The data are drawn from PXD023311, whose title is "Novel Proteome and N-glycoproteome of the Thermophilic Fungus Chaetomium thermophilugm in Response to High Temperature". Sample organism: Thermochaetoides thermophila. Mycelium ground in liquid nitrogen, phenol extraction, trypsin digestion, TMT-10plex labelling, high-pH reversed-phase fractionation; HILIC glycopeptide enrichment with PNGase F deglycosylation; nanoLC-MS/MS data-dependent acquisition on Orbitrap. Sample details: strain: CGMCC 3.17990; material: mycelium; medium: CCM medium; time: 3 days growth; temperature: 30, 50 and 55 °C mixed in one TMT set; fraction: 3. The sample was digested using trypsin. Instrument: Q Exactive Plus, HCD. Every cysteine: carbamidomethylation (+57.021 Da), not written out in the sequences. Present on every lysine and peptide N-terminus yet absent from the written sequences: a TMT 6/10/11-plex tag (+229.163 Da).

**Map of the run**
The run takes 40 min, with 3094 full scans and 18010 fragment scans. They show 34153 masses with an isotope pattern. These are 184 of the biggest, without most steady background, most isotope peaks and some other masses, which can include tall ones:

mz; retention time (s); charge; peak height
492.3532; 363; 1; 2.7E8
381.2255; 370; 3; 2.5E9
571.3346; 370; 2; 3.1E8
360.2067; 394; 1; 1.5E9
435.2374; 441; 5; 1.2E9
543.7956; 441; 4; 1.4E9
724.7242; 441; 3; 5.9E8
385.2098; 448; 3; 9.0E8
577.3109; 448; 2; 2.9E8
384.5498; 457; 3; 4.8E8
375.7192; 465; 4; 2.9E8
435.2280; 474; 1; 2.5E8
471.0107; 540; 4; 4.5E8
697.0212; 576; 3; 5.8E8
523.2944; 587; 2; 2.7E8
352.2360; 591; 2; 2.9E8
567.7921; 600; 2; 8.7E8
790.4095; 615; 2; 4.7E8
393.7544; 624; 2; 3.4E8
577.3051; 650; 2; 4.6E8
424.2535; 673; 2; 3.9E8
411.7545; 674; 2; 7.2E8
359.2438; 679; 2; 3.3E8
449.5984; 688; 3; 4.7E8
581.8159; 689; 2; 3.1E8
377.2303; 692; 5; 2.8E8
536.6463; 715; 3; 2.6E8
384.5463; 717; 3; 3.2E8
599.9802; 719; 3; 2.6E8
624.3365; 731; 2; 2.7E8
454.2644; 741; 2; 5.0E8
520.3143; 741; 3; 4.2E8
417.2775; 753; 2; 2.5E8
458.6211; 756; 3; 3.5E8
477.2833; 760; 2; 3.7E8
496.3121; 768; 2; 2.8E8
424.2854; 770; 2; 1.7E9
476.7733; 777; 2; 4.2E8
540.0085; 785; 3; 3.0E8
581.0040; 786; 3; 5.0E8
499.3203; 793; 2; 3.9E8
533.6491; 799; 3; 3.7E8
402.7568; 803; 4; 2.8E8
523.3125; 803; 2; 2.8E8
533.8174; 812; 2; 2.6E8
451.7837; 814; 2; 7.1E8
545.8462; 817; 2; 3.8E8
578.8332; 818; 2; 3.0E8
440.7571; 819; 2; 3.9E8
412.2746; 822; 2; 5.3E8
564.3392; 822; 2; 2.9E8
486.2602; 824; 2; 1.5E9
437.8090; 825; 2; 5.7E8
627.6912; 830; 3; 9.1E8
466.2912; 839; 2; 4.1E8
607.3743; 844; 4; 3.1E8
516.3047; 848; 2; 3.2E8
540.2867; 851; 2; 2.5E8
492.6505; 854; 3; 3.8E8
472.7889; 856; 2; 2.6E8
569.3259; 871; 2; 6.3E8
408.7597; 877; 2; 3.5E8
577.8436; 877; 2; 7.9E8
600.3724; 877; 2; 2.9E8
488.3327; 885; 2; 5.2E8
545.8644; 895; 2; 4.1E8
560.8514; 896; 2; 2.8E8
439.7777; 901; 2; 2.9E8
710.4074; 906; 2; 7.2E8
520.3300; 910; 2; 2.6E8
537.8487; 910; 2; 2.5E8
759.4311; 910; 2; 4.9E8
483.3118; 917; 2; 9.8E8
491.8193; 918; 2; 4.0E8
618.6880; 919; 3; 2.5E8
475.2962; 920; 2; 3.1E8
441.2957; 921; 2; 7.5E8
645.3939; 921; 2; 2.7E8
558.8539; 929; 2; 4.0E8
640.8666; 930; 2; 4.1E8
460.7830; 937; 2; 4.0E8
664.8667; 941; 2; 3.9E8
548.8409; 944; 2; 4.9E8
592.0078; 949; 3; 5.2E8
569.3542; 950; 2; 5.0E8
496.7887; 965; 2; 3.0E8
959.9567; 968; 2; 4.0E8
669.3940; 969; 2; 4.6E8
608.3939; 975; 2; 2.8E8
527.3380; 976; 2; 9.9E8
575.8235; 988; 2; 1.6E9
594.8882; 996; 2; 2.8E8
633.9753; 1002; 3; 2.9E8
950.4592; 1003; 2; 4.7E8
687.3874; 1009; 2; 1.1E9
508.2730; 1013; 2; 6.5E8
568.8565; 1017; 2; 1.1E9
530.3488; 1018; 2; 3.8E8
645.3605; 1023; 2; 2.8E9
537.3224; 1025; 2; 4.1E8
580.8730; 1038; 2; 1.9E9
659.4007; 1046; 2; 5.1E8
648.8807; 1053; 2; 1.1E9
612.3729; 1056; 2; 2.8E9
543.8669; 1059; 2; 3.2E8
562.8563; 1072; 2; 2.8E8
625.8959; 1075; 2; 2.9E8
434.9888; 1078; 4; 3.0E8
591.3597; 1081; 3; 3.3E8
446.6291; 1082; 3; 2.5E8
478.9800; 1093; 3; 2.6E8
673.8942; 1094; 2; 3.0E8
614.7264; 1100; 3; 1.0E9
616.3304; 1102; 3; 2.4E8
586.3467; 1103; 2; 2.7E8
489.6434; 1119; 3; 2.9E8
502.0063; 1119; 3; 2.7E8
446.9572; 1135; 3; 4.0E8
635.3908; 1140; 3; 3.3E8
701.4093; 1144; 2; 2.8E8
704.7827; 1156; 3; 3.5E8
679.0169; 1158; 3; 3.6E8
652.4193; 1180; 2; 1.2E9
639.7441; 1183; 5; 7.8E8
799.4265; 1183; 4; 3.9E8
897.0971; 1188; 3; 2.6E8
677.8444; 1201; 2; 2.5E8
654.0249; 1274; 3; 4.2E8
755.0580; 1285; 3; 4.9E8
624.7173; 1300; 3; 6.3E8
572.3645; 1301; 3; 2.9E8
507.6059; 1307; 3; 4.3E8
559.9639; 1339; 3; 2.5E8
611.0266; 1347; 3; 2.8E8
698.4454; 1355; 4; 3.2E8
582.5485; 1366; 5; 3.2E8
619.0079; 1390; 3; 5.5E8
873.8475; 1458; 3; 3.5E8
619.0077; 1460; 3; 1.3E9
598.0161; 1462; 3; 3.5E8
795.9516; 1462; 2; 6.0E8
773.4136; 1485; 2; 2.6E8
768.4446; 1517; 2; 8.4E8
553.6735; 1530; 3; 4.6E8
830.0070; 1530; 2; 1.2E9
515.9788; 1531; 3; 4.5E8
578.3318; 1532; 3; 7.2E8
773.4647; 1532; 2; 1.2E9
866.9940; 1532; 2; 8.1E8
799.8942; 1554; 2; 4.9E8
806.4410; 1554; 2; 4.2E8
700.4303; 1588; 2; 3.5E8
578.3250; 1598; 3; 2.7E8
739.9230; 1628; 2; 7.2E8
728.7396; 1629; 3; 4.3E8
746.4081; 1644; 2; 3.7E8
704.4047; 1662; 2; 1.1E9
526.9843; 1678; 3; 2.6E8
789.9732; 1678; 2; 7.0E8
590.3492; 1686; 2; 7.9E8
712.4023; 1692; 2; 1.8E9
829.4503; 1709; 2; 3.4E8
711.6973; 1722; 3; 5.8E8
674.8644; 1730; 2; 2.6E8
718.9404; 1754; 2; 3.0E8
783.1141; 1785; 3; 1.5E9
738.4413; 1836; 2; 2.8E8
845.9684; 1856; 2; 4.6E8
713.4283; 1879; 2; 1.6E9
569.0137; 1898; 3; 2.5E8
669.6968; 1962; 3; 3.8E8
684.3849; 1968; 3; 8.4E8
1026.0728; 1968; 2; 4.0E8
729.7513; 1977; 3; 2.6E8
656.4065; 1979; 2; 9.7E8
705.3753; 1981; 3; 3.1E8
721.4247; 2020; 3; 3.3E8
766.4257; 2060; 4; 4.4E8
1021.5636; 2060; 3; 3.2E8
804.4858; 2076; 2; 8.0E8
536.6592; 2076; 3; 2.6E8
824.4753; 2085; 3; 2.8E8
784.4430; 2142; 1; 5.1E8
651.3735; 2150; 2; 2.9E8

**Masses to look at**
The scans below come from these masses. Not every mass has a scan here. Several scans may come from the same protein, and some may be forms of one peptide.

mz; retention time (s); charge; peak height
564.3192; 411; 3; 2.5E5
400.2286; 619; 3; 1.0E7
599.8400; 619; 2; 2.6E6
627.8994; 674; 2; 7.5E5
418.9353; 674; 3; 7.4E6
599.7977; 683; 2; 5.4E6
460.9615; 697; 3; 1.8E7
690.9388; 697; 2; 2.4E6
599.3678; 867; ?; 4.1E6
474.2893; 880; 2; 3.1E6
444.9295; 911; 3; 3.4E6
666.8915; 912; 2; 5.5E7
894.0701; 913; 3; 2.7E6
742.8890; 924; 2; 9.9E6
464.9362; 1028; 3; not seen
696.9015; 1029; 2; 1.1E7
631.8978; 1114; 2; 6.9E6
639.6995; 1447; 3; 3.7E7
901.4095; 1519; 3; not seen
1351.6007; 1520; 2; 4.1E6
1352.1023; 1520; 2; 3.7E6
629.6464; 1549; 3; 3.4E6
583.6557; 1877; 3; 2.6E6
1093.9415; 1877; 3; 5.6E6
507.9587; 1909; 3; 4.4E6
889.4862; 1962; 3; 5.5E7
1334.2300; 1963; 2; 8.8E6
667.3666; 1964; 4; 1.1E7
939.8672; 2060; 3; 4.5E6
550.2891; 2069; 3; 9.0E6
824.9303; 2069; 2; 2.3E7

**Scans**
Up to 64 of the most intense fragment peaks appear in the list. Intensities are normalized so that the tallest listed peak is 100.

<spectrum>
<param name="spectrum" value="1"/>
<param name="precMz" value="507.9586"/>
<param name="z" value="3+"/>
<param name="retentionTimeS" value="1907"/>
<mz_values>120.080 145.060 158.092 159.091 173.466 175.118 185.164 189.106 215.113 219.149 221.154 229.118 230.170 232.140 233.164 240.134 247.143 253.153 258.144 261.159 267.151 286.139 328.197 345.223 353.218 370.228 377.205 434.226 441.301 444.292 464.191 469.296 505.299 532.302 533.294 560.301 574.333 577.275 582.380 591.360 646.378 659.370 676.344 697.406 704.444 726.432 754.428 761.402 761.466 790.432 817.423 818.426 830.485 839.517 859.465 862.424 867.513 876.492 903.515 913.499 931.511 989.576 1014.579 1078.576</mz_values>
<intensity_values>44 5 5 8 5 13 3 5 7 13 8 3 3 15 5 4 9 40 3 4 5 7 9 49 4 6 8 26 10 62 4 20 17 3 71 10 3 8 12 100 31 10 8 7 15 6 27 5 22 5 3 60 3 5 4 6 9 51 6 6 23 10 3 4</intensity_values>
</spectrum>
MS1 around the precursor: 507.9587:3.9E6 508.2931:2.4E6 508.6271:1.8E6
Fragment assignments: no ion series assigned
Interpretation: no confident match

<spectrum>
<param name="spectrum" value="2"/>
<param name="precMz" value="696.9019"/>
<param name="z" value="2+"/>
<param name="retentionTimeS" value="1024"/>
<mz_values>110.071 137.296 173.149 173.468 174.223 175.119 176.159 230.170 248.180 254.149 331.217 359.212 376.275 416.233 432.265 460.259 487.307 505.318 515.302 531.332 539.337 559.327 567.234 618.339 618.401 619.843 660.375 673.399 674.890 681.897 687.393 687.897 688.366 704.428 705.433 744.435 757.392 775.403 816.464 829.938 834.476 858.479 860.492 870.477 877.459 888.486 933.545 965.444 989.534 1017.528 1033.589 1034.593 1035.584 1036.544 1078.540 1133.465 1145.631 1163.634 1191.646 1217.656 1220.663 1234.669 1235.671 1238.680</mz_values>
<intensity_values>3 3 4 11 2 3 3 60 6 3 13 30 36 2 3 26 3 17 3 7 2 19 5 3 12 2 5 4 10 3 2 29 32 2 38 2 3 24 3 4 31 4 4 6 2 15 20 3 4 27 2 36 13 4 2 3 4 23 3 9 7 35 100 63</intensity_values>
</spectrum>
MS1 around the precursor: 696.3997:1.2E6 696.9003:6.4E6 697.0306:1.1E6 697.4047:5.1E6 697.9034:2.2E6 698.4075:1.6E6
Fragment assignments: 376.275 = y1, 505.318 = y2, 618.401 = y3, 705.433 = y4, 834.476 = y5, 933.545 = y6, 1034.593 = y7, 359.212 = b1, 460.259 = b2, 559.327 = b3, 688.366 = b4, 775.403 = b5, 888.486 = b6, 1017.528 = b7, 487.307 = y2-H2O, 816.464 = y5-H2O, 757.392 = b5-H2O, 870.477 = b6-H2O, 331.217 = a1, 432.265 = a2, 531.332 = a3, 660.375 = a4, 860.492 = a6, 989.534 = a7, 687.897 = prec-H2O^2, 230.170 = tag ion
Interpretation: ETVESLEK
Probability: 0.99
Other possibilities: -
Protein: BRO domain-containing protein 1 (CTHT_0034070, G0S639, Chaetomium thermophilum)

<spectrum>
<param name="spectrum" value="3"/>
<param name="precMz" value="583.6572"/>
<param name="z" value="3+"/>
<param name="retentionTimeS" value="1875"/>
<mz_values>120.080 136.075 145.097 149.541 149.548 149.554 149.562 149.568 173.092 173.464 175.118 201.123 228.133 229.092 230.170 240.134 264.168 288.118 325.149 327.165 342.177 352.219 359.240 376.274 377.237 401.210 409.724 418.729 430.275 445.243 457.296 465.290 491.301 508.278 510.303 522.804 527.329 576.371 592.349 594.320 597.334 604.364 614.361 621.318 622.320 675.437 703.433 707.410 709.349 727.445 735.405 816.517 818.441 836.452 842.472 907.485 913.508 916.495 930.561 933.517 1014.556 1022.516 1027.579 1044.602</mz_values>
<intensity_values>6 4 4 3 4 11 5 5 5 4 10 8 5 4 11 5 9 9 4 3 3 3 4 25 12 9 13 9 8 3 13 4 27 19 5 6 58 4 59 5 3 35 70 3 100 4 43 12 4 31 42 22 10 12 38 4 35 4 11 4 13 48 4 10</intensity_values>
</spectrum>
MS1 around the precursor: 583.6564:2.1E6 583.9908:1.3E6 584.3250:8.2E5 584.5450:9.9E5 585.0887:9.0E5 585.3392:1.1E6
Fragment assignments: 175.118 = y1, 359.240 = y3, 430.275 = y4, 527.329 = y5, 264.168 = y5^2, 614.361 = y6, 727.445 = y7, 842.472 = y8, 913.508 = y9, 1014.556 = y10, 377.237 = b1, 508.278 = b2, 622.320 = b3, 735.405 = b4, 836.452 = b5, 907.485 = b6, 1022.516 = b7, 510.303 = y5-NH3, 597.334 = y6-NH3, 818.441 = b5-H2O, 594.320 = a3, 707.410 = a4, 145.097 = int TA-CO, 173.092 = int TA, 201.123 = int IS, 228.133 = int NI, 240.134 = int PAA, 288.118 = int TAD, 327.165 = int SPAA, 120.080 = imm F, 230.170 = tag ion
Interpretation: FMNITADISPAAIR
Probability: 0.99
Other possibilities: -
Protein: HTH CENPB-type domain-containing protein (CTHT_0036780, G0S7L7, Chaetomium thermophilum)
Probable second peptide in the scan: VQFVLNNLTDK, 3+, precursor 583.68. Ions: 376.274 = y1, 457.296 = b2, 491.301 = y2, 592.349 = y3, 604.364 = b3, 703.433 = b4, 816.517 = b5, 930.561 = b6, 933.517 = y6, 1044.602 = b7

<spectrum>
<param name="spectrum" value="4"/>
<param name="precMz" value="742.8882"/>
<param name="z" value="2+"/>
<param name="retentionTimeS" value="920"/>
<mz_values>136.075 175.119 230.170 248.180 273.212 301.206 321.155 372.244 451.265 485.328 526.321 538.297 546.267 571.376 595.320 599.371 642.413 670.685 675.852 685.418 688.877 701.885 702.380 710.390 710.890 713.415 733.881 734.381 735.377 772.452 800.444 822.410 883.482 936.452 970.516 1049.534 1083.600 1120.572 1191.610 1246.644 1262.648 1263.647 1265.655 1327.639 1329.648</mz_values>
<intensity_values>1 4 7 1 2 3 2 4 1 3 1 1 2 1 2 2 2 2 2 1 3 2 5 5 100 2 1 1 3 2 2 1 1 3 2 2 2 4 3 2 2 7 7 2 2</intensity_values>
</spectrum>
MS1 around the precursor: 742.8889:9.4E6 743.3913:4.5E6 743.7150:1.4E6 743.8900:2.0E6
Fragment assignments: 175.119 = y1, 451.265 = y3, 538.297 = y4, 301.206 = b1, 372.244 = b2, 485.328 = b3, 599.371 = b4, 713.415 = b5, 800.444 = b6, 321.155 = y2-NH3, 822.410 = y7-CH4SO, 936.452 = y8-CH4SO, 1049.534 = y9-CH4SO, 1120.572 = y10-CH4SO, 883.482 = b7-CH4SO, 970.516 = b8-CH4SO, 1083.600 = b9-CH4SO, 273.212 = a1, 571.376 = a4, 685.418 = a5, 772.452 = a6, 710.890 = prec-CH4SO^2, 733.881 = prec-H2O^2, 734.381 = prec-NH3^2, 136.075 = imm Y, 230.170 = tag ion
Interpretation: AALNNSM(+15.99)SLYR
Probability: 0.90
Other possibilities: -
Protein: Succinate dehydrogenase [ubiquinone] iron-sulfur subunit, mitochondrial (CTHT_0054850, G0SBU7, Chaetomium thermophilum)

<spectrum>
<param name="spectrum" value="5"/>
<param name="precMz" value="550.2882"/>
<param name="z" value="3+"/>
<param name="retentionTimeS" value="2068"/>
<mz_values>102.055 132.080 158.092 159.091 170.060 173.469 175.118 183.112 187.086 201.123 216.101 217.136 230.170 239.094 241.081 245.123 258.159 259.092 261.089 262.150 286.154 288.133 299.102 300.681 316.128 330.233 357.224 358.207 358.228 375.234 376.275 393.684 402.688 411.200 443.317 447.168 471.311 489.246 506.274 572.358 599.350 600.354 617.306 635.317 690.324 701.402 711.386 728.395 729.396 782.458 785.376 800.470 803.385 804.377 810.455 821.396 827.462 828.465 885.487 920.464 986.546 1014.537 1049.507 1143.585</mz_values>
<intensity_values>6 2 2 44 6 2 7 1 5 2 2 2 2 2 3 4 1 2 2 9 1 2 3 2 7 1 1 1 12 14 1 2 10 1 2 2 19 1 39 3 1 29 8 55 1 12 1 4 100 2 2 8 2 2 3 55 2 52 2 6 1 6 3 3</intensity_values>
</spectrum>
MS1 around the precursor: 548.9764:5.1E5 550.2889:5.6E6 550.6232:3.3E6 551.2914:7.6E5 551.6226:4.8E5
Fragment assignments: 175.118 = y1, 262.150 = y2, 375.234 = y3, 506.274 = y4, 635.317 = y5, 821.396 = y6, 411.200 = y6^2, 920.464 = y7, 1049.507 = y8, 358.228 = b1, 471.311 = b2, 600.354 = b3, 729.396 = b4, 828.465 = b5, 1014.537 = b6, 1143.585 = b7, 158.092 = y1-NH3, 245.123 = y2-NH3, 357.224 = y3-H2O, 358.207 = y3-NH3, 489.246 = y4-NH3, 617.306 = y5-H2O, 803.385 = y6-H2O, 804.377 = y6-NH3, 402.688 = y6-NH3^2, 711.386 = b4-H2O, 810.455 = b5-H2O, 330.233 = a1, 443.317 = a2, 572.358 = a3, 701.402 = a4, 800.470 = a5, 986.546 = a6, 183.112 = int IS-H2O, 201.123 = int IS, 241.081 = int EE-H2O, 258.159 = int VW-CO, 259.092 = int EE, 261.089 = int EM, 286.154 = int VW, 288.133 = int WE-CO, 316.128 = int WE, 447.168 = int WEM, 102.055 = imm E, 159.091 = imm W, 230.170 = tag ion
Interpretation: QLEEVWEMISR
Probability: 0.99
Other possibilities: -
Protein: Amidohydrolase-related domain-containing protein (CTHT_0051770, G0SDH2, Chaetomium thermophilum)

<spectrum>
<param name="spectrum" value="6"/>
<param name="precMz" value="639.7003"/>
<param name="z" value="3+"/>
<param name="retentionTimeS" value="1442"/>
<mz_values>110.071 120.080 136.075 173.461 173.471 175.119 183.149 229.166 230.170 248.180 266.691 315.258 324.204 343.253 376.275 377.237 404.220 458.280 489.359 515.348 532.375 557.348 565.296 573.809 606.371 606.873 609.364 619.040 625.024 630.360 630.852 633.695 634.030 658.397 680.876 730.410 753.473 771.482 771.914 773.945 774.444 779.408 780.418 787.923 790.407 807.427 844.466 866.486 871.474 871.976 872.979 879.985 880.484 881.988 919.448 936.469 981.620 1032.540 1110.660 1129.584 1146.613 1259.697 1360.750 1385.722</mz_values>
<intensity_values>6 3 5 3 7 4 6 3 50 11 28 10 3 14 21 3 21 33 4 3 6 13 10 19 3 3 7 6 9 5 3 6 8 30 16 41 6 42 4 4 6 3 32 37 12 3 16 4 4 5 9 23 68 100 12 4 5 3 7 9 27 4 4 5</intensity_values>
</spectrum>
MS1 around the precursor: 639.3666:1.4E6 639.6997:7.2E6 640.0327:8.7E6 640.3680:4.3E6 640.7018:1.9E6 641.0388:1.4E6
Fragment assignments: 376.275 = y1, 532.375 = y2, 266.691 = y2^2, 324.204 = y3^2, 807.427 = y4, 404.220 = y4^2, 936.469 = y5, 1146.613 = y7, 573.809 = y7^2, 1259.697 = y8, 1360.750 = y9, 680.876 = y9^2, 730.410 = y10^2, 787.923 = y11^2, 343.253 = b1, 458.280 = b2, 557.348 = b3, 658.397 = b4, 771.482 = b5, 981.620 = b7, 1110.660 = b8, 1385.722 = b10, 515.348 = y2-NH3, 790.407 = y4-NH3, 919.448 = y5-NH3, 1032.540 = y6-NH3, 1129.584 = y7-NH3, 565.296 = y7-NH3^2, 779.408 = y11-NH3^2, 753.473 = b5-H2O, 315.258 = a1, 633.695 = prec-H2O^3, 634.030 = prec-NH3^3, 230.170 = tag ion
Interpretation: IDVTLPIECDRK
Probability: 0.99
Other possibilities: -
Protein: peptidylprolyl isomerase (CTHT_0048110, G0SAX2, Chaetomium thermophilum)

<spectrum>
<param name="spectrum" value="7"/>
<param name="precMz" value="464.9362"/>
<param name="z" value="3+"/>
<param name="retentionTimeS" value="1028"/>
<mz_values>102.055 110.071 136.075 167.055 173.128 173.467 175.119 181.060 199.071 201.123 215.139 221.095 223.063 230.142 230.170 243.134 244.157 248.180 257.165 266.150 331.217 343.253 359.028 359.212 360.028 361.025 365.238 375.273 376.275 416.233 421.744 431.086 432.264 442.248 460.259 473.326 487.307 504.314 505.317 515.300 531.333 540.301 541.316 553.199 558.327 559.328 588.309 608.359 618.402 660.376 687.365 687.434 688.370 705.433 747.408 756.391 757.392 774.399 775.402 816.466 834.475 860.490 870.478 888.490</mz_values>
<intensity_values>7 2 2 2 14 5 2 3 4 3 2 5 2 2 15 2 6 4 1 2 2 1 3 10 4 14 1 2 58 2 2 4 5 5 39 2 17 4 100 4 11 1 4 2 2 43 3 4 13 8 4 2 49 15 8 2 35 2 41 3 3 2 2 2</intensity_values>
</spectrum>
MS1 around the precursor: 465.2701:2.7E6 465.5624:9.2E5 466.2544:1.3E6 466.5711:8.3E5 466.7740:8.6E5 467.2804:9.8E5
Same neutral mass as scan 2, at another charge and at about the same time. The peaks in common include scan 2's b4, b5, b6, y1, y2, y3, y4 and y5.
Fragment assignments: 376.275 = y1, 505.317 = y2, 618.402 = y3, 705.433 = y4, 834.475 = y5, 359.212 = b1, 460.259 = b2, 559.328 = b3, 688.370 = b4, 775.402 = b5, 888.490 = b6, 487.307 = y2-H2O, 244.157 = y2-H2O^2, 816.466 = y5-H2O, 442.248 = b2-H2O, 541.316 = b3-H2O, 757.392 = b5-H2O, 870.478 = b6-H2O, 331.217 = a1, 432.264 = a2, 531.333 = a3, 660.376 = a4, 747.408 = a5, 860.490 = a6, 173.128 = int TV-CO, 201.123 = int TV, 215.139 = int LE-CO, 243.134 = int LE, 102.055 = imm E, 230.170 = tag ion
Interpretation: ETVESLEK
Probability: 0.99
Other possibilities: -
Protein: BRO domain-containing protein 1 (CTHT_0034070, G0S639, Chaetomium thermophilum)

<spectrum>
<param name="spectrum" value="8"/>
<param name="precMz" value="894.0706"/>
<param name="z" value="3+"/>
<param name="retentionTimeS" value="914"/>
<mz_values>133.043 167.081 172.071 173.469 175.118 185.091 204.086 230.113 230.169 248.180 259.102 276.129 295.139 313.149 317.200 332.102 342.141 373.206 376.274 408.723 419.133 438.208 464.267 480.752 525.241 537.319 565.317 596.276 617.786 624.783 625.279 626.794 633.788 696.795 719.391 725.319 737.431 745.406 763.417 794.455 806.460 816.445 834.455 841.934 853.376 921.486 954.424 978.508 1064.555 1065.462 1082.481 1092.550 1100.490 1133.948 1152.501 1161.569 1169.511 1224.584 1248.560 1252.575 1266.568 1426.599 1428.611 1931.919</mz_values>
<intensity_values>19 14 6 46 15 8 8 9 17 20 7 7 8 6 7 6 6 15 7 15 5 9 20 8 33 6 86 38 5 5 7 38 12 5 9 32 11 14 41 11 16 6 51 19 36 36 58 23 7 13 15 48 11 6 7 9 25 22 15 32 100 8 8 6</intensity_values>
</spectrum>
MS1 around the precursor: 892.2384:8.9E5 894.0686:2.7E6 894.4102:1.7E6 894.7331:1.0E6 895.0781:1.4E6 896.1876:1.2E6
Fragment assignments: no ion series assigned
Interpretation: not identified

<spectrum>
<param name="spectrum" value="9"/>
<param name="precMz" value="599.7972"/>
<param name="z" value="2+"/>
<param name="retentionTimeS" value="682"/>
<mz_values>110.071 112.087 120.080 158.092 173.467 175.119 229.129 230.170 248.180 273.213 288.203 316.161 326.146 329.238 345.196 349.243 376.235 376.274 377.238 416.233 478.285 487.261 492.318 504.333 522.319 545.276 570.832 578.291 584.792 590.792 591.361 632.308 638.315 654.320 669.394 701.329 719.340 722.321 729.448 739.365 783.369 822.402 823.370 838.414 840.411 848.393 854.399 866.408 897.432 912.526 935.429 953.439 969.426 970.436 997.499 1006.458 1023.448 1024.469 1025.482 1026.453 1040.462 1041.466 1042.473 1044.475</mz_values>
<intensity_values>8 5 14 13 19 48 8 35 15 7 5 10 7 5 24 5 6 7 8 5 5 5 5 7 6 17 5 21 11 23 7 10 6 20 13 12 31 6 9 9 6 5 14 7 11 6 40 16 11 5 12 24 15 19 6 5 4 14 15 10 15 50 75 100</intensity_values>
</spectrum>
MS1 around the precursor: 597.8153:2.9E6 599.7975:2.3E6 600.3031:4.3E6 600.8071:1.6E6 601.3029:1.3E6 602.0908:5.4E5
Fragment assignments: 175.119 = y1, 654.320 = y6, 783.369 = y7, 854.399 = y8, 345.196 = b1, 416.233 = b2, 545.276 = b3, 632.308 = b4, 719.340 = b5, 866.408 = b6, 953.439 = b7, 1024.469 = b8, 158.092 = y1-NH3, 229.129 = y2-NH3, 316.161 = y3-NH3, 701.329 = b5-H2O, 848.393 = b6-H2O, 935.429 = b7-H2O, 1006.458 = b8-H2O, 838.414 = a6, 590.792 = prec-H2O^2, 112.087 = imm R-NH3, 120.080 = imm F, 230.170 = tag ion
Interpretation: DAESSFSAR
Probability: 0.99
Other possibilities: -
Protein: Protein PBN1 (CTHT_0022750, G0S4G7, Chaetomium thermophilum)

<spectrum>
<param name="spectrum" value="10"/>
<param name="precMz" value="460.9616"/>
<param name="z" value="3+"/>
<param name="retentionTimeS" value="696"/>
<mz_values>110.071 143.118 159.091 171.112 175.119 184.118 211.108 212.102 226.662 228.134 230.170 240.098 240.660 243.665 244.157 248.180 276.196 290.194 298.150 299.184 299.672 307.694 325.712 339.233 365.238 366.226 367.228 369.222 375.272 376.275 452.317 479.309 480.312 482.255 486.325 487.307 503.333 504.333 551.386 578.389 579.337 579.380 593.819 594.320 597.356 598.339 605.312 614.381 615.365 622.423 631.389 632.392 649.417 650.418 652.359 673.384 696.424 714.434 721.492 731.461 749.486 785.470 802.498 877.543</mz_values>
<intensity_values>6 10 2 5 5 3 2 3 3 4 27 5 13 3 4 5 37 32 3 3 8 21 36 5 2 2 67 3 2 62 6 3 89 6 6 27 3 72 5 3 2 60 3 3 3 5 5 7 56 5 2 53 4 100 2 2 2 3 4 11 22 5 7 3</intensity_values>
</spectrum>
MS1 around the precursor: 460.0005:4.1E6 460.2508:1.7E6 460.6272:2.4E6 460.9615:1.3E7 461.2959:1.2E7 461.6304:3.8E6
Fragment assignments: 376.275 = y1, 504.333 = y2, 632.392 = y3, 731.461 = y4, 802.498 = y5, 367.228 = b1, 184.118 = b1^2, 480.312 = b2, 240.660 = b2^2, 579.380 = b3, 290.194 = b3^2, 650.418 = b4, 325.712 = b4^2, 749.486 = b5, 877.543 = b6, 486.325 = y2-H2O, 487.307 = y2-NH3, 244.157 = y2-NH3^2, 614.381 = y3-H2O, 615.365 = y3-NH3, 714.434 = y4-NH3, 785.470 = y5-NH3, 339.233 = a1, 452.317 = a2, 551.386 = a3, 622.423 = a4, 721.492 = a5, 143.118 = int VA-CO, 171.112 = int VA, 228.134 = int VQ, 110.071 = imm H, 230.170 = tag ion
Interpretation: HLVAVQQK
Probability: 0.99
Other possibilities: -
Protein: BRO domain-containing protein 1 (CTHT_0034070, G0S639, Chaetomium thermophilum)

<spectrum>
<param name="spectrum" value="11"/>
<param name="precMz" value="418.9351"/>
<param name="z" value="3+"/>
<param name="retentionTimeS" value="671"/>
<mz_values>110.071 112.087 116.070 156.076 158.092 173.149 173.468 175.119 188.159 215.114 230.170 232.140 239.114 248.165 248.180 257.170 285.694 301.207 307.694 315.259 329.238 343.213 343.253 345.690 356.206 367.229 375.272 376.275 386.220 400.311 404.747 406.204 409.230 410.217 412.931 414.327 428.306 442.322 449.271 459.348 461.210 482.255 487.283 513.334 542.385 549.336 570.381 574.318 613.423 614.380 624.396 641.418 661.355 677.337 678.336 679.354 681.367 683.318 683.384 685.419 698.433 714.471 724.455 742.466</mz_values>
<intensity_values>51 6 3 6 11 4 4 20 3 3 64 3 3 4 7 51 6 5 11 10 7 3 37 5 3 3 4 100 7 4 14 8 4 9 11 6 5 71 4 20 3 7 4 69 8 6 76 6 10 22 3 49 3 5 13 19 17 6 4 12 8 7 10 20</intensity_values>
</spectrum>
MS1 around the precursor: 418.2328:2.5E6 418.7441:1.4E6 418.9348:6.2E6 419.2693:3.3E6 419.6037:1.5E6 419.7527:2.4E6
Fragment assignments: 376.275 = y1, 513.334 = y2, 257.170 = y2^2, 614.380 = y3, 307.694 = y3^2, 685.419 = y4, 343.213 = y4^2, 343.253 = b1, 442.322 = b2, 570.381 = b3, 641.418 = b4, 742.466 = b5, 624.396 = b4-NH3, 724.455 = b5-H2O, 315.259 = a1, 414.327 = a2, 542.385 = a3, 613.423 = a4, 714.471 = a5, 412.931 = prec-H2O^3, 239.114 = int TH, 110.071 = imm H, 230.170 = tag ion
Interpretation: LVQATHK
Probability: 0.99
Other possibilities: -
Protein: BRO domain-containing protein 1 (CTHT_0034070, G0S639, Chaetomium thermophilum)

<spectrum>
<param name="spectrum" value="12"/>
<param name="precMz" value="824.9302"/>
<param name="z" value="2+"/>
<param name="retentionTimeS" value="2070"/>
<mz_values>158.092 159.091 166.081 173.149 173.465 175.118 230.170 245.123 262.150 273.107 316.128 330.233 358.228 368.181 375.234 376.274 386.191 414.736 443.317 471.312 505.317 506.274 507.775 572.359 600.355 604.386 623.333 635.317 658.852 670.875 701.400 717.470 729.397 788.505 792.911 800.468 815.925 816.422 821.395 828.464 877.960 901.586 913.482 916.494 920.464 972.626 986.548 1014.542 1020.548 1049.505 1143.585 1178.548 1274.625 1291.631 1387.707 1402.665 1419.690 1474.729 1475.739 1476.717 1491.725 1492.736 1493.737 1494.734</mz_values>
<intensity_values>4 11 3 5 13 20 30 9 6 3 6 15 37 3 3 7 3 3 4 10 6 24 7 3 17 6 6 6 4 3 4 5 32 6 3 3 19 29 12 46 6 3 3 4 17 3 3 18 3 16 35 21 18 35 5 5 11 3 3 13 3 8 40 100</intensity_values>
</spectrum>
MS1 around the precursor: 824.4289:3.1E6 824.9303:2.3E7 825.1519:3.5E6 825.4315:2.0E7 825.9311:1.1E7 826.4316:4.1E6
The same neutral mass as scan 5, at another charge and at about the same time. Recurring here: scan 5's y1, y2, y3, y4, y5, y6, y7 and y8.
Fragment assignments: 175.118 = y1, 262.150 = y2, 375.234 = y3, 506.274 = y4, 635.317 = y5, 821.395 = y6, 920.464 = y7, 1049.505 = y8, 1178.548 = y9, 1291.631 = y10, 358.228 = b1, 471.312 = b2, 600.355 = b3, 729.397 = b4, 828.464 = b5, 1014.542 = b6, 1143.585 = b7, 1274.625 = b8, 1387.707 = b9, 1474.729 = b10, 158.092 = y1-NH3, 245.123 = y2-NH3, 330.233 = a1, 443.317 = a2, 572.359 = a3, 701.400 = a4, 800.468 = a5, 986.548 = a6, 815.925 = prec-H2O^2, 816.422 = prec-NH3^2, 316.128 = int WE, 159.091 = imm W, 230.170 = tag ion, 1475.739 = b10 M+1
Interpretation: QLEEVWEMISR
Probability: 0.99
Other possibilities: -
Protein: Amidohydrolase-related domain-containing protein (CTHT_0051770, G0SDH2, Chaetomium thermophilum)

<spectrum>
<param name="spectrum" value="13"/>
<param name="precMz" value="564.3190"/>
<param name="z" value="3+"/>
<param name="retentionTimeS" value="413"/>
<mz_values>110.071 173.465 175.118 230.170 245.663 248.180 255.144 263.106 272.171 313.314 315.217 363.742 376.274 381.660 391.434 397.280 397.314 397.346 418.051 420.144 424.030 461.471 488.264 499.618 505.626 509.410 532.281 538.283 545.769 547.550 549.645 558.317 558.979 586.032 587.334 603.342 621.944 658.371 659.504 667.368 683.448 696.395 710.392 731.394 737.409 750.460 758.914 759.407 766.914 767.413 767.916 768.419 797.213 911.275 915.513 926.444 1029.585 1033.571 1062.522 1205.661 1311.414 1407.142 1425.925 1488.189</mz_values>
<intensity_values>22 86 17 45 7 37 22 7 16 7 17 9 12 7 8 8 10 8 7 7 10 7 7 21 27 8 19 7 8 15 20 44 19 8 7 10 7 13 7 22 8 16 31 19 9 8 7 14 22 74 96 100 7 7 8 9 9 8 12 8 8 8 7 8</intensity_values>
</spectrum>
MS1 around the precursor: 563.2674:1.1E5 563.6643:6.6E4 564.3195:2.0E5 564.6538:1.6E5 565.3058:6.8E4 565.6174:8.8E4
Fragment assignments: 175.118 = y1, 272.171 = y2, 315.217 = y3^2, 1033.571 = y7, 1205.661 = y9, 603.342 = y9^2, 667.368 = y10^2, 587.334 = b3, 658.371 = b4, 759.407 = b5, 1062.522 = b8, 710.392 = b9^2, 758.914 = b10^2, 255.144 = y2-NH3, 915.513 = y6-NH3, 558.317 = prec-H2O^3, 230.170 = tag ion
Interpretation: QQTATSSEKPR
Probability: 0.99
Other possibilities: -
Protein: Succinate dehydrogenase [ubiquinone] iron-sulfur subunit, mitochondrial (CTHT_0054850, G0SBU7, Chaetomium thermophilum)

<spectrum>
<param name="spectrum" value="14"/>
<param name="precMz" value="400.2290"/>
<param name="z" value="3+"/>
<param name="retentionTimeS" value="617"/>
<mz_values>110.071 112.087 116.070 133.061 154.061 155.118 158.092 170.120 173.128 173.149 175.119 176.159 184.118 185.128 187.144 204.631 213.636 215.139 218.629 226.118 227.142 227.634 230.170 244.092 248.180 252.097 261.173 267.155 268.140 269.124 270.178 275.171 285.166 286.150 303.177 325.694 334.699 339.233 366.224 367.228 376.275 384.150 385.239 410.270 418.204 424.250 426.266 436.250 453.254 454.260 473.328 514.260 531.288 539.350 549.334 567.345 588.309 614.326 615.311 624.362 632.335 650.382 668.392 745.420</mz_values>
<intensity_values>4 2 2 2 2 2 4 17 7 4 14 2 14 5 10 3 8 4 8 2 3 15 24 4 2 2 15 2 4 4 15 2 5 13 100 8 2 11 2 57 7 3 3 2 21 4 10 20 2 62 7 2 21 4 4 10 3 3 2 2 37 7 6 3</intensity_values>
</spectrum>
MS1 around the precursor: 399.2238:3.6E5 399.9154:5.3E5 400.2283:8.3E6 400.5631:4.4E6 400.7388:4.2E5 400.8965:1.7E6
Fragment assignments: 175.119 = y1, 303.177 = y2, 418.204 = y3, 531.288 = y4, 632.335 = y5, 745.420 = y6, 367.228 = b1, 184.118 = b1^2, 454.260 = b2, 227.634 = b2^2, 567.345 = b3, 668.392 = b4, 334.699 = b4^2, 158.092 = y1-NH3, 285.166 = y2-H2O, 286.150 = y2-NH3, 514.260 = y4-NH3, 614.326 = y5-H2O, 615.311 = y5-NH3, 436.250 = b2-H2O, 218.629 = b2-H2O^2, 549.334 = b3-H2O, 275.171 = b3-H2O^2, 650.382 = b4-H2O, 325.694 = b4-H2O^2, 339.233 = a1, 426.266 = a2, 539.350 = a3, 187.144 = int LT-CO, 215.139 = int LT, 244.092 = int DQ, 110.071 = imm H, 112.087 = imm R-NH3, 230.170 = tag ion
Interpretation: HSLTLDQR
Probability: 0.99
Other possibilities: -
Protein: HTH CENPB-type domain-containing protein (CTHT_0036780, G0S7L7, Chaetomium thermophilum)

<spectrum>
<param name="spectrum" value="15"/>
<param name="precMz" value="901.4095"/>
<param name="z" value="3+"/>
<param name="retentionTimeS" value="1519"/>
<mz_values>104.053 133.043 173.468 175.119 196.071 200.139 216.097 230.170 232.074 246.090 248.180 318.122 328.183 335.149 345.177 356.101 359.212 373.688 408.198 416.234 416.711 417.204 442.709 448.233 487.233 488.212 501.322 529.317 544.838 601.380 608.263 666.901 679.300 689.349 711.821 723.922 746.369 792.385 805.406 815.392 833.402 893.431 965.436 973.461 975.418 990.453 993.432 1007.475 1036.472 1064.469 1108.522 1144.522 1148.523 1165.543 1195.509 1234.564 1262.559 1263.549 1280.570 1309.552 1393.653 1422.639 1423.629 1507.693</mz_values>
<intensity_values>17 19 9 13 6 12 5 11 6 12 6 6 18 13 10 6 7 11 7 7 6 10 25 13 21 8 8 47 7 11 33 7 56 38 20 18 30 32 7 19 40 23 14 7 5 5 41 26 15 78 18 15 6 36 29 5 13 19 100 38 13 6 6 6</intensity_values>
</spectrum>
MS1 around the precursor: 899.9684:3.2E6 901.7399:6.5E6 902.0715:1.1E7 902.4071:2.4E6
Fragment assignments: 175.119 = y1, 335.149 = y2, 448.233 = y3, 608.263 = y4, 679.300 = y5, 792.385 = y6, 893.431 = y7, 1007.475 = y8, 1108.522 = y9, 1165.543 = y10, 1280.570 = y11, 1393.653 = y12, 1507.693 = y13, 359.212 = b1, 416.234 = b2, 529.317 = b3, 689.349 = b4, 746.369 = b5, 833.402 = b6, 993.432 = b7, 1064.469 = b8, 1195.509 = b9, 1309.552 = b10, 1422.639 = b11, 318.122 = y2-NH3, 990.453 = y8-NH3, 1148.523 = y10-NH3, 1262.559 = y11-H2O, 1263.549 = y11-NH3, 815.392 = b6-H2O, 975.418 = b7-H2O, 501.322 = a3, 805.406 = a6, 965.436 = a7, 1036.472 = a8, 216.097 = int TN, 232.074 = int CA, 246.090 = int MN, 104.053 = imm M, 133.043 = imm C(cam), 230.170 = tag ion
Interpretation: EGICGSCAMNIN(+0.98)GTNTLACLCR
Probability: 0.90
Other possibilities: -
Protein: Succinate dehydrogenase [ubiquinone] iron-sulfur subunit, mitochondrial (CTHT_0054850, G0SBU7, Chaetomium thermophilum)

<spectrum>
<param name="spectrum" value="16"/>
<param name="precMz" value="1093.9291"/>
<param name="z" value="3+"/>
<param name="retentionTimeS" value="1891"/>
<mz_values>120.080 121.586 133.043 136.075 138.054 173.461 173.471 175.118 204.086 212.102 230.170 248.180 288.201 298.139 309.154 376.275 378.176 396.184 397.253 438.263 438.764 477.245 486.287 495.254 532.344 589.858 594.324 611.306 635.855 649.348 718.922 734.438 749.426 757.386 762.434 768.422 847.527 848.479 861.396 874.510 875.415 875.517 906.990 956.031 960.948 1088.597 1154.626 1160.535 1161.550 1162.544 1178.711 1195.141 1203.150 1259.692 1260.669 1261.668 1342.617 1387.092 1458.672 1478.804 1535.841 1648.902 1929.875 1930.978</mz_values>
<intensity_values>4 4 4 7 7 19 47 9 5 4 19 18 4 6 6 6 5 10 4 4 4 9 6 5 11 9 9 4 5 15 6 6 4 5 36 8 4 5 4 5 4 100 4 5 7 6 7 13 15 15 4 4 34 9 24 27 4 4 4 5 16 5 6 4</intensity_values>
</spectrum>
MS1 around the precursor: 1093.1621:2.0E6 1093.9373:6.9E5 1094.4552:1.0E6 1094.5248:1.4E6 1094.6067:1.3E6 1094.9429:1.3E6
Fragment assignments: no ion series assigned
Interpretation: none found
Part of the spectrum fits: GAQYILPPNSVVYIGGAGDDKYAAILR, 3+, precursor 1093.94. Ions: 175.118 = y1, 288.201 = y2, 486.287 = b3, 649.348 = b4, 762.434 = b5, 875.517 = b6, 1178.711 = y8, 1535.841 = y13

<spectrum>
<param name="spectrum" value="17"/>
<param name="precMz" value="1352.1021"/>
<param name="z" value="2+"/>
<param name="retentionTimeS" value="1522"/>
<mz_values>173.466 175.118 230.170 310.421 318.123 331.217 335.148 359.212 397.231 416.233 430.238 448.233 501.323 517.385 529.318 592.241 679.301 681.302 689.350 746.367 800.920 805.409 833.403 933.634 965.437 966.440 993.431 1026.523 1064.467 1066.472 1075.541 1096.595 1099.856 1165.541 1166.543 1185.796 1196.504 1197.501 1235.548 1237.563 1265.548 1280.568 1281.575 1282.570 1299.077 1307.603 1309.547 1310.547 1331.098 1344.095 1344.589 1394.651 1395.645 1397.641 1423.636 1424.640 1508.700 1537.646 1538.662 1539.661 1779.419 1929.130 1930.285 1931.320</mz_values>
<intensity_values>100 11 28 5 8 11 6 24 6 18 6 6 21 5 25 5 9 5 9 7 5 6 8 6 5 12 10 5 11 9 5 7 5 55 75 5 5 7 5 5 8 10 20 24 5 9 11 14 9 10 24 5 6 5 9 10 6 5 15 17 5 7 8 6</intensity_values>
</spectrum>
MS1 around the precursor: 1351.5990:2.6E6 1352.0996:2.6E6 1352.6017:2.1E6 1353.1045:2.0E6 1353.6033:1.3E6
Fragment assignments: 175.118 = y1, 335.148 = y2, 448.233 = y3, 679.301 = y5, 1165.541 = y10, 1280.568 = y11, 359.212 = b1, 416.233 = b2, 529.318 = b3, 689.350 = b4, 746.367 = b5, 833.403 = b6, 993.431 = b7, 1064.467 = b8, 1309.547 = b10, 1537.646 = b12, 318.123 = y2-NH3, 331.217 = a1, 501.323 = a3, 805.409 = a6, 965.437 = a7, 230.170 = tag ion, 966.440 = a7 M+1, 1166.543 = y10 M+1, 1281.575 = y11 M+1, 1282.570 = y11 M+2, 1310.547 = b10 M+1, 1538.662 = b12 M+1, 1539.661 = b12 M+2
Interpretation: EGICGSCAMNIN(+0.98)GTNTLACLCR isolated at M+1
Probability: 0.90
Other possibilities: -
Protein: Succinate dehydrogenase [ubiquinone] iron-sulfur subunit, mitochondrial (CTHT_0054850, G0SBU7, Chaetomium thermophilum)

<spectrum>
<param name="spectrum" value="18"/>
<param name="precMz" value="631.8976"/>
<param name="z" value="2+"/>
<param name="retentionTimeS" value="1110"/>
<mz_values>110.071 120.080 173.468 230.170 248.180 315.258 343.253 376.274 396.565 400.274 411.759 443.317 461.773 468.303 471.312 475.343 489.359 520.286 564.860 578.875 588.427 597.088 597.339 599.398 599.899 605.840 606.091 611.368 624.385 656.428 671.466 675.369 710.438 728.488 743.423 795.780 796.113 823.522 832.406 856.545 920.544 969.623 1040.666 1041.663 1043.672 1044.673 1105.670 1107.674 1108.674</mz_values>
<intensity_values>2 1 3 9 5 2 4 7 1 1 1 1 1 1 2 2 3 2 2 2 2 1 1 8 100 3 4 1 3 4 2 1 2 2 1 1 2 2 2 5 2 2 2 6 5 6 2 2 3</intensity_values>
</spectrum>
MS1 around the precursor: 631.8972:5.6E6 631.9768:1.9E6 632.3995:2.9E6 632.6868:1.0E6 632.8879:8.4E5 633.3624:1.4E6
Fragment assignments: 376.274 = y1, 489.359 = y2, 588.427 = y3, 920.544 = y7, 343.253 = b1, 400.274 = b2, 471.312 = b3, 675.369 = b5, 671.466 = y4-CH4SO, 728.488 = y5-CH4SO, 856.545 = y7-CH4SO, 611.368 = b5-CH4SO, 710.438 = b6-CH4SO, 823.522 = b7-CH4SO, 315.258 = a1, 443.317 = a3, 599.899 = prec-CH4SO^2, 230.170 = tag ion
Interpretation: LGAGM(+15.99)VIK
Probability: 0.90
Other possibilities: -
Protein: peptidylprolyl isomerase (CTHT_0048110, G0SAX2, Chaetomium thermophilum)

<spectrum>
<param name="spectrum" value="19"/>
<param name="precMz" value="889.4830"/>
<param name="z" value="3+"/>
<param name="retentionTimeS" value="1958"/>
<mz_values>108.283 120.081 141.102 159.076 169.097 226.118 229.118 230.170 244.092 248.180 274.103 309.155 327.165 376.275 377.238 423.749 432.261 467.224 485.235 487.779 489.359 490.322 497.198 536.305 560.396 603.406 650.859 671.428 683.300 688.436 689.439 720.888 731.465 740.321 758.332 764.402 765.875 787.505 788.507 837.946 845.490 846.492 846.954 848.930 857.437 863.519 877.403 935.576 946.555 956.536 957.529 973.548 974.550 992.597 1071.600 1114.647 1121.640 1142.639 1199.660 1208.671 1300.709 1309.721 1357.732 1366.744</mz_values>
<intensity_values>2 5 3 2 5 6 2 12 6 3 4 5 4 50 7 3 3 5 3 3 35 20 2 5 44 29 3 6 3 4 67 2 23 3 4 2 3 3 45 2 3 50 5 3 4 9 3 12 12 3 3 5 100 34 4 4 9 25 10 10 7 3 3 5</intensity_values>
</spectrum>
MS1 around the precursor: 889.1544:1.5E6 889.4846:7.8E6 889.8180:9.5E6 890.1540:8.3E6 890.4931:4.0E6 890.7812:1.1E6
Fragment assignments: 376.275 = y1, 489.359 = y2, 560.396 = y3, 689.439 = y4, 788.507 = y5, 935.576 = y6, 992.597 = y7, 1121.640 = y8, 1208.671 = y9, 1309.721 = y10, 1366.744 = y11, 846.954 = y15^2, 377.238 = b1, 490.322 = b2, 603.406 = b3, 731.465 = b4, 846.492 = b5, 974.550 = b6, 1071.600 = b7, 1142.639 = b8, 1199.660 = b9, 1300.709 = b10, 1357.732 = b11, 671.428 = y4-H2O, 837.946 = y15-H2O^2, 956.536 = b6-H2O, 957.529 = b6-NH3, 946.555 = a6, 1114.647 = a8, 141.102 = int PA-CO, 159.076 = int GT, 169.097 = int PA, 226.118 = int QP, 229.118 = int VE, 244.092 = int QD, 274.103 = int SEG, 327.165 = int PAGT, 485.235 = int LQDQ, 120.081 = imm F, 230.170 = tag ion
Interpretation: FLLQDQPAGTGTSEGFVEALK
Probability: 0.99
Other possibilities: -
Protein: Amidohydrolase-related domain-containing protein (CTHT_0051770, G0SDH2, Chaetomium thermophilum)

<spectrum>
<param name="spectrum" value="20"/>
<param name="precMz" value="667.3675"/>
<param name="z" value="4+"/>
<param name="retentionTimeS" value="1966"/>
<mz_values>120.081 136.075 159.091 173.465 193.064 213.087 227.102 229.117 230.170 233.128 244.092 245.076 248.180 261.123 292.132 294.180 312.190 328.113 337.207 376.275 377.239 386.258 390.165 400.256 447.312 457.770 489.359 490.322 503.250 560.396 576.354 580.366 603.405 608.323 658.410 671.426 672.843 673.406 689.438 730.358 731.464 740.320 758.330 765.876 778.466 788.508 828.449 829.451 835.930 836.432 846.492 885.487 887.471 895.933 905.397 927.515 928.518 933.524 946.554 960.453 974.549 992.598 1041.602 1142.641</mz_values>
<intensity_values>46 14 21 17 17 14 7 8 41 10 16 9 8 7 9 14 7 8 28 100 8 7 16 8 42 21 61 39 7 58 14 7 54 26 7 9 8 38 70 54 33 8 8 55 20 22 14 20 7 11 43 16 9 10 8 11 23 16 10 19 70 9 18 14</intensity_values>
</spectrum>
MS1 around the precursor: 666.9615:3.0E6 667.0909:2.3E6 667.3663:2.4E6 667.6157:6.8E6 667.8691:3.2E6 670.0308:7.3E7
The same neutral mass as scan 19, in a different charge state and at about the same time. The peaks in common include that scan's b6, b8, y1, y2, y3, y4, y5 and y7.
Fragment assignments: 376.275 = y1, 489.359 = y2, 560.396 = y3, 689.438 = y4, 788.508 = y5, 992.598 = y7, 377.239 = b1, 490.322 = b2, 603.405 = b3, 731.464 = b4, 846.492 = b5, 974.549 = b6, 1142.641 = b8, 671.426 = y4-H2O, 946.554 = a6, 229.117 = int VE, 244.092 = int QD, 120.081 = imm F, 230.170 = tag ion
Interpretation: FLLQDQPAGTGTSEGFVEALK
Probability: 0.99
Other possibilities: -
Protein: Amidohydrolase-related domain-containing protein (CTHT_0051770, G0SDH2, Chaetomium thermophilum)

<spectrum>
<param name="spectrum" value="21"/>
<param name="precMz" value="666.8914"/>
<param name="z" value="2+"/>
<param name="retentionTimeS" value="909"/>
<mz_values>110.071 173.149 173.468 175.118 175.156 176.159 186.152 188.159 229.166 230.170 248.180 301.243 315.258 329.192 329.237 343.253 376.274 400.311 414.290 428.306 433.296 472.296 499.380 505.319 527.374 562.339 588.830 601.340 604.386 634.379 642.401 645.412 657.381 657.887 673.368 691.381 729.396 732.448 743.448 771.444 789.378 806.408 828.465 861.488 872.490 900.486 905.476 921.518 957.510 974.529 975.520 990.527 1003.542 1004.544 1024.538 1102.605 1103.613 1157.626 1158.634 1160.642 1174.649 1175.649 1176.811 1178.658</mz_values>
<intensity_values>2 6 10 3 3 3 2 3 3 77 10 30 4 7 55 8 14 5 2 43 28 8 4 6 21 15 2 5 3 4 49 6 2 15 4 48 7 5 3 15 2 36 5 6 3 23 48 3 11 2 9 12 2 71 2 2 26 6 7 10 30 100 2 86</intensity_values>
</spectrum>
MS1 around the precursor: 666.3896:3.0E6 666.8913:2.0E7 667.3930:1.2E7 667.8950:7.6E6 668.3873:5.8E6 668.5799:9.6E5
Fragment assignments: 376.274 = y1, 433.296 = y2, 562.339 = y3, 691.381 = y4, 806.408 = y5, 905.476 = y6, 1004.544 = y7, 329.237 = b1, 428.306 = b2, 527.374 = b3, 642.401 = b4, 771.444 = b5, 900.486 = b6, 957.510 = b7, 673.368 = y4-H2O, 789.378 = y5-NH3, 301.243 = a1, 400.311 = a2, 499.380 = a3, 743.448 = a5, 872.490 = a6, 657.887 = prec-H2O^2, 230.170 = tag ion
Interpretation: VVVDEEGK
Probability: 0.99
Other possibilities: -
Protein: Lactose permease-like protein (CTHT_0055680, G0SC27, Chaetomium thermophilum)

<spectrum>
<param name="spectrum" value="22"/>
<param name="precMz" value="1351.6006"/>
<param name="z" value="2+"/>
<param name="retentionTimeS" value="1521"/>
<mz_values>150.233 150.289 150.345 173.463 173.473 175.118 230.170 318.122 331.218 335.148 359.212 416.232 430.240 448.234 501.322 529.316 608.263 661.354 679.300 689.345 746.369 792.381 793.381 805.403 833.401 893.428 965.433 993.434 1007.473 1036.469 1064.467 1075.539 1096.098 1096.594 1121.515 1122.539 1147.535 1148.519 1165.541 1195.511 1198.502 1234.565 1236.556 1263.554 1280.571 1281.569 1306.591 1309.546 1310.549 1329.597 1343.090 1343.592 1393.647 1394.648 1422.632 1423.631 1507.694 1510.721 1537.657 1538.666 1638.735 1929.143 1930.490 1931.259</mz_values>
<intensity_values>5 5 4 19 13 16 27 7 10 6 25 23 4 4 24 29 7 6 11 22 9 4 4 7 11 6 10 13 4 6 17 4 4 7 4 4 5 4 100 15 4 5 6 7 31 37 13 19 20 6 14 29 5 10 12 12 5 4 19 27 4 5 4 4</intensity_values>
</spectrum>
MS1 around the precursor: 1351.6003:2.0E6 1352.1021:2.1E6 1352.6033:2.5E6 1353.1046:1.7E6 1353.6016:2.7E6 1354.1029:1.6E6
The same neutral mass as scan 15, in a different charge state and at about the same time. Shared peaks include that scan's y5, y6, y7, y8, y10, y11, y12 and y13.
Fragment assignments: 175.118 = y1, 335.148 = y2, 448.234 = y3, 608.263 = y4, 679.300 = y5, 792.381 = y6, 893.428 = y7, 1007.473 = y8, 1165.541 = y10, 1280.571 = y11, 1393.647 = y12, 1507.694 = y13, 1638.735 = y14, 359.212 = b1, 416.232 = b2, 529.316 = b3, 689.345 = b4, 746.369 = b5, 833.401 = b6, 993.434 = b7, 1064.467 = b8, 1195.511 = b9, 1309.546 = b10, 1422.632 = b11, 1537.657 = b12, 318.122 = y2-NH3, 1147.535 = y10-H2O, 1148.519 = y10-NH3, 331.218 = a1, 501.322 = a3, 661.354 = a4, 805.403 = a6, 965.433 = a7, 1036.469 = a8, 1343.090 = prec-NH3^2, 230.170 = tag ion, 1281.569 = y11 M+1, 1310.549 = b10 M+1, 1343.592 = prec-NH3^2 M+1, 1423.631 = b11 M+1, 1538.666 = b12 M+1
Interpretation: EGICGSCAMNIN(+0.98)GTNTLACLCR
Probability: 0.99
Other possibilities: -
Protein: Succinate dehydrogenase [ubiquinone] iron-sulfur subunit, mitochondrial (CTHT_0054850, G0SBU7, Chaetomium thermophilum)

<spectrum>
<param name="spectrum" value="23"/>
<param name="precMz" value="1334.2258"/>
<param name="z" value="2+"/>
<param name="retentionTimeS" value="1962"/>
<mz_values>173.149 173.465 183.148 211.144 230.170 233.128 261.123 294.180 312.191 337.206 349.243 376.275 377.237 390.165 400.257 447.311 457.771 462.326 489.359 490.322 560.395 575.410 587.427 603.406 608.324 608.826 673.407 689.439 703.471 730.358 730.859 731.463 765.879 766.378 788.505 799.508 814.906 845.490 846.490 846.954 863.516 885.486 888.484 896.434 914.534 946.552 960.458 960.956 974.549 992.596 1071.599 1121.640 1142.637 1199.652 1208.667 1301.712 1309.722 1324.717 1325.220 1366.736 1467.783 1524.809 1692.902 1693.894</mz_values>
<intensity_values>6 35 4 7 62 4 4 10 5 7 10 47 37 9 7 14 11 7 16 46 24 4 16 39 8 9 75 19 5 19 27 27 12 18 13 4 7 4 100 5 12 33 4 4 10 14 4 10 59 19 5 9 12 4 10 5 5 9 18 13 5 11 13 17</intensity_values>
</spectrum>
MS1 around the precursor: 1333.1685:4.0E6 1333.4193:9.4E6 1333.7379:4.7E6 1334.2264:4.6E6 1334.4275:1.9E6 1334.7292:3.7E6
Fragment assignments: 376.275 = y1, 489.359 = y2, 560.395 = y3, 689.439 = y4, 788.505 = y5, 992.596 = y7, 1121.640 = y8, 1208.667 = y9, 1309.722 = y10, 1366.736 = y11, 1467.783 = y12, 1524.809 = y13, 1692.902 = y15, 846.954 = y15^2, 377.237 = b1, 490.322 = b2, 603.406 = b3, 731.463 = b4, 846.490 = b5, 974.549 = b6, 1071.599 = b7, 1142.637 = b8, 1199.652 = b9, 349.243 = a1, 462.326 = a2, 575.410 = a3, 703.471 = a4, 946.552 = a6, 1324.717 = prec-H2O^2, 1325.220 = prec-NH3^2, 230.170 = tag ion, 1693.894 = y15 M+1
Interpretation: FLLQDQPAGTGTSEGFVEALK isolated at M+1
Probability: 0.99
Other possibilities: -
Protein: Amidohydrolase-related domain-containing protein (CTHT_0051770, G0SDH2, Chaetomium thermophilum)

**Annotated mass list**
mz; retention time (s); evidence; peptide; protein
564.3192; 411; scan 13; QQTATSSEKPR; Succinate dehydrogenase [ubiquinone] iron-sulfur subunit, mitochondrial (G0SBU7)
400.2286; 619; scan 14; HSLTLDQR; HTH CENPB-type domain-containing protein (G0S7L7)
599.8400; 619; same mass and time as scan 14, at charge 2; HSLTLDQR; HTH CENPB-type domain-containing protein (G0S7L7)
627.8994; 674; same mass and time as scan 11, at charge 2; LVQATHK; BRO domain-containing protein 1 (G0S639)
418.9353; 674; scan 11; LVQATHK; BRO domain-containing protein 1 (G0S639)
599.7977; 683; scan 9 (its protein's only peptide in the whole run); DAESSFSAR; Protein PBN1 (G0S4G7) (rests on one peptide)
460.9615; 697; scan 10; HLVAVQQK; BRO domain-containing protein 1 (G0S639)
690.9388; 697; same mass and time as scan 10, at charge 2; HLVAVQQK; BRO domain-containing protein 1 (G0S639)
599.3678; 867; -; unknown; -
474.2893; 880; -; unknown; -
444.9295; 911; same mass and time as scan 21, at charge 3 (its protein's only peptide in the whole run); VVVDEEGK; Lactose permease-like protein (G0SC27) (rests on one peptide)
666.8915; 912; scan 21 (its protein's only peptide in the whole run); VVVDEEGK; Lactose permease-like protein (G0SC27) (rests on one peptide)
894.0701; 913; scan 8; unknown; -
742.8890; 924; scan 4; AALNNSM(+15.99)SLYR; Succinate dehydrogenase [ubiquinone] iron-sulfur subunit, mitochondrial (G0SBU7)
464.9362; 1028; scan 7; ETVESLEK; BRO domain-containing protein 1 (G0S639)
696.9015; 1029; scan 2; ETVESLEK; BRO domain-containing protein 1 (G0S639)
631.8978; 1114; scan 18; LGAGM(+15.99)VIK; peptidylprolyl isomerase (G0SAX2)
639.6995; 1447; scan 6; IDVTLPIECDRK; peptidylprolyl isomerase (G0SAX2)
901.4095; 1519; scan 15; EGICGSCAMNIN(+0.98)GTNTLACLCR; Succinate dehydrogenase [ubiquinone] iron-sulfur subunit, mitochondrial (G0SBU7)
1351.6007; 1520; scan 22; EGICGSCAMNIN(+0.98)GTNTLACLCR; Succinate dehydrogenase [ubiquinone] iron-sulfur subunit, mitochondrial (G0SBU7)
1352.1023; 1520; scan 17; EGICGSCAMNIN(+0.98)GTNTLACLCR isolated at M+1; Succinate dehydrogenase [ubiquinone] iron-sulfur subunit, mitochondrial (G0SBU7)
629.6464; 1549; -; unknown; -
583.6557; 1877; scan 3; FMNITADISPAAIR; HTH CENPB-type domain-containing protein (G0S7L7)
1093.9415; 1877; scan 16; unknown; -
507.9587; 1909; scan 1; unknown; -
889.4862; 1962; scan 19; FLLQDQPAGTGTSEGFVEALK; Amidohydrolase-related domain-containing protein (G0SDH2)
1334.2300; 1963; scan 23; FLLQDQPAGTGTSEGFVEALK isolated at M+1; Amidohydrolase-related domain-containing protein (G0SDH2)
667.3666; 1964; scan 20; FLLQDQPAGTGTSEGFVEALK; Amidohydrolase-related domain-containing protein (G0SDH2)
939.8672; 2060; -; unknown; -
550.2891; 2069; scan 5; QLEEVWEMISR; Amidohydrolase-related domain-containing protein (G0SDH2)
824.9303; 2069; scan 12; QLEEVWEMISR; Amidohydrolase-related domain-containing protein (G0SDH2)

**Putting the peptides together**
- Scans 2, 7, 10 and 11: 3 peptides of BRO domain-containing protein 1 (CTHT_0034070, G0S639, Chaetomium thermophilum). These scans cover residues 311-318, 645-651 and 719-726 of its 963 residues.
- Scans 3 and 14: 2 peptides of HTH CENPB-type domain-containing protein (CTHT_0036780, G0S7L7, Chaetomium thermophilum). These scans cover residues 27-34 and 187-200 of its 416 residues.
- Scans 4, 13, 15, 17 and 22: 3 peptides of Succinate dehydrogenase [ubiquinone] iron-sulfur subunit, mitochondrial (CTHT_0054850, G0SBU7, Chaetomium thermophilum). These scans cover residues 44-54, 111-132 and 247-257 of its 287 residues.
- Scans 5, 12, 19, 20 and 23: 2 peptides of Amidohydrolase-related domain-containing protein (CTHT_0051770, G0SDH2, Chaetomium thermophilum). These scans cover residues 127-147 and 169-179 of its 320 residues.
- Scans 6 and 18: 2 peptides of peptidylprolyl isomerase (CTHT_0048110, G0SAX2, Chaetomium thermophilum). These scans cover residues 26-37 and 73-80 of its 144 residues.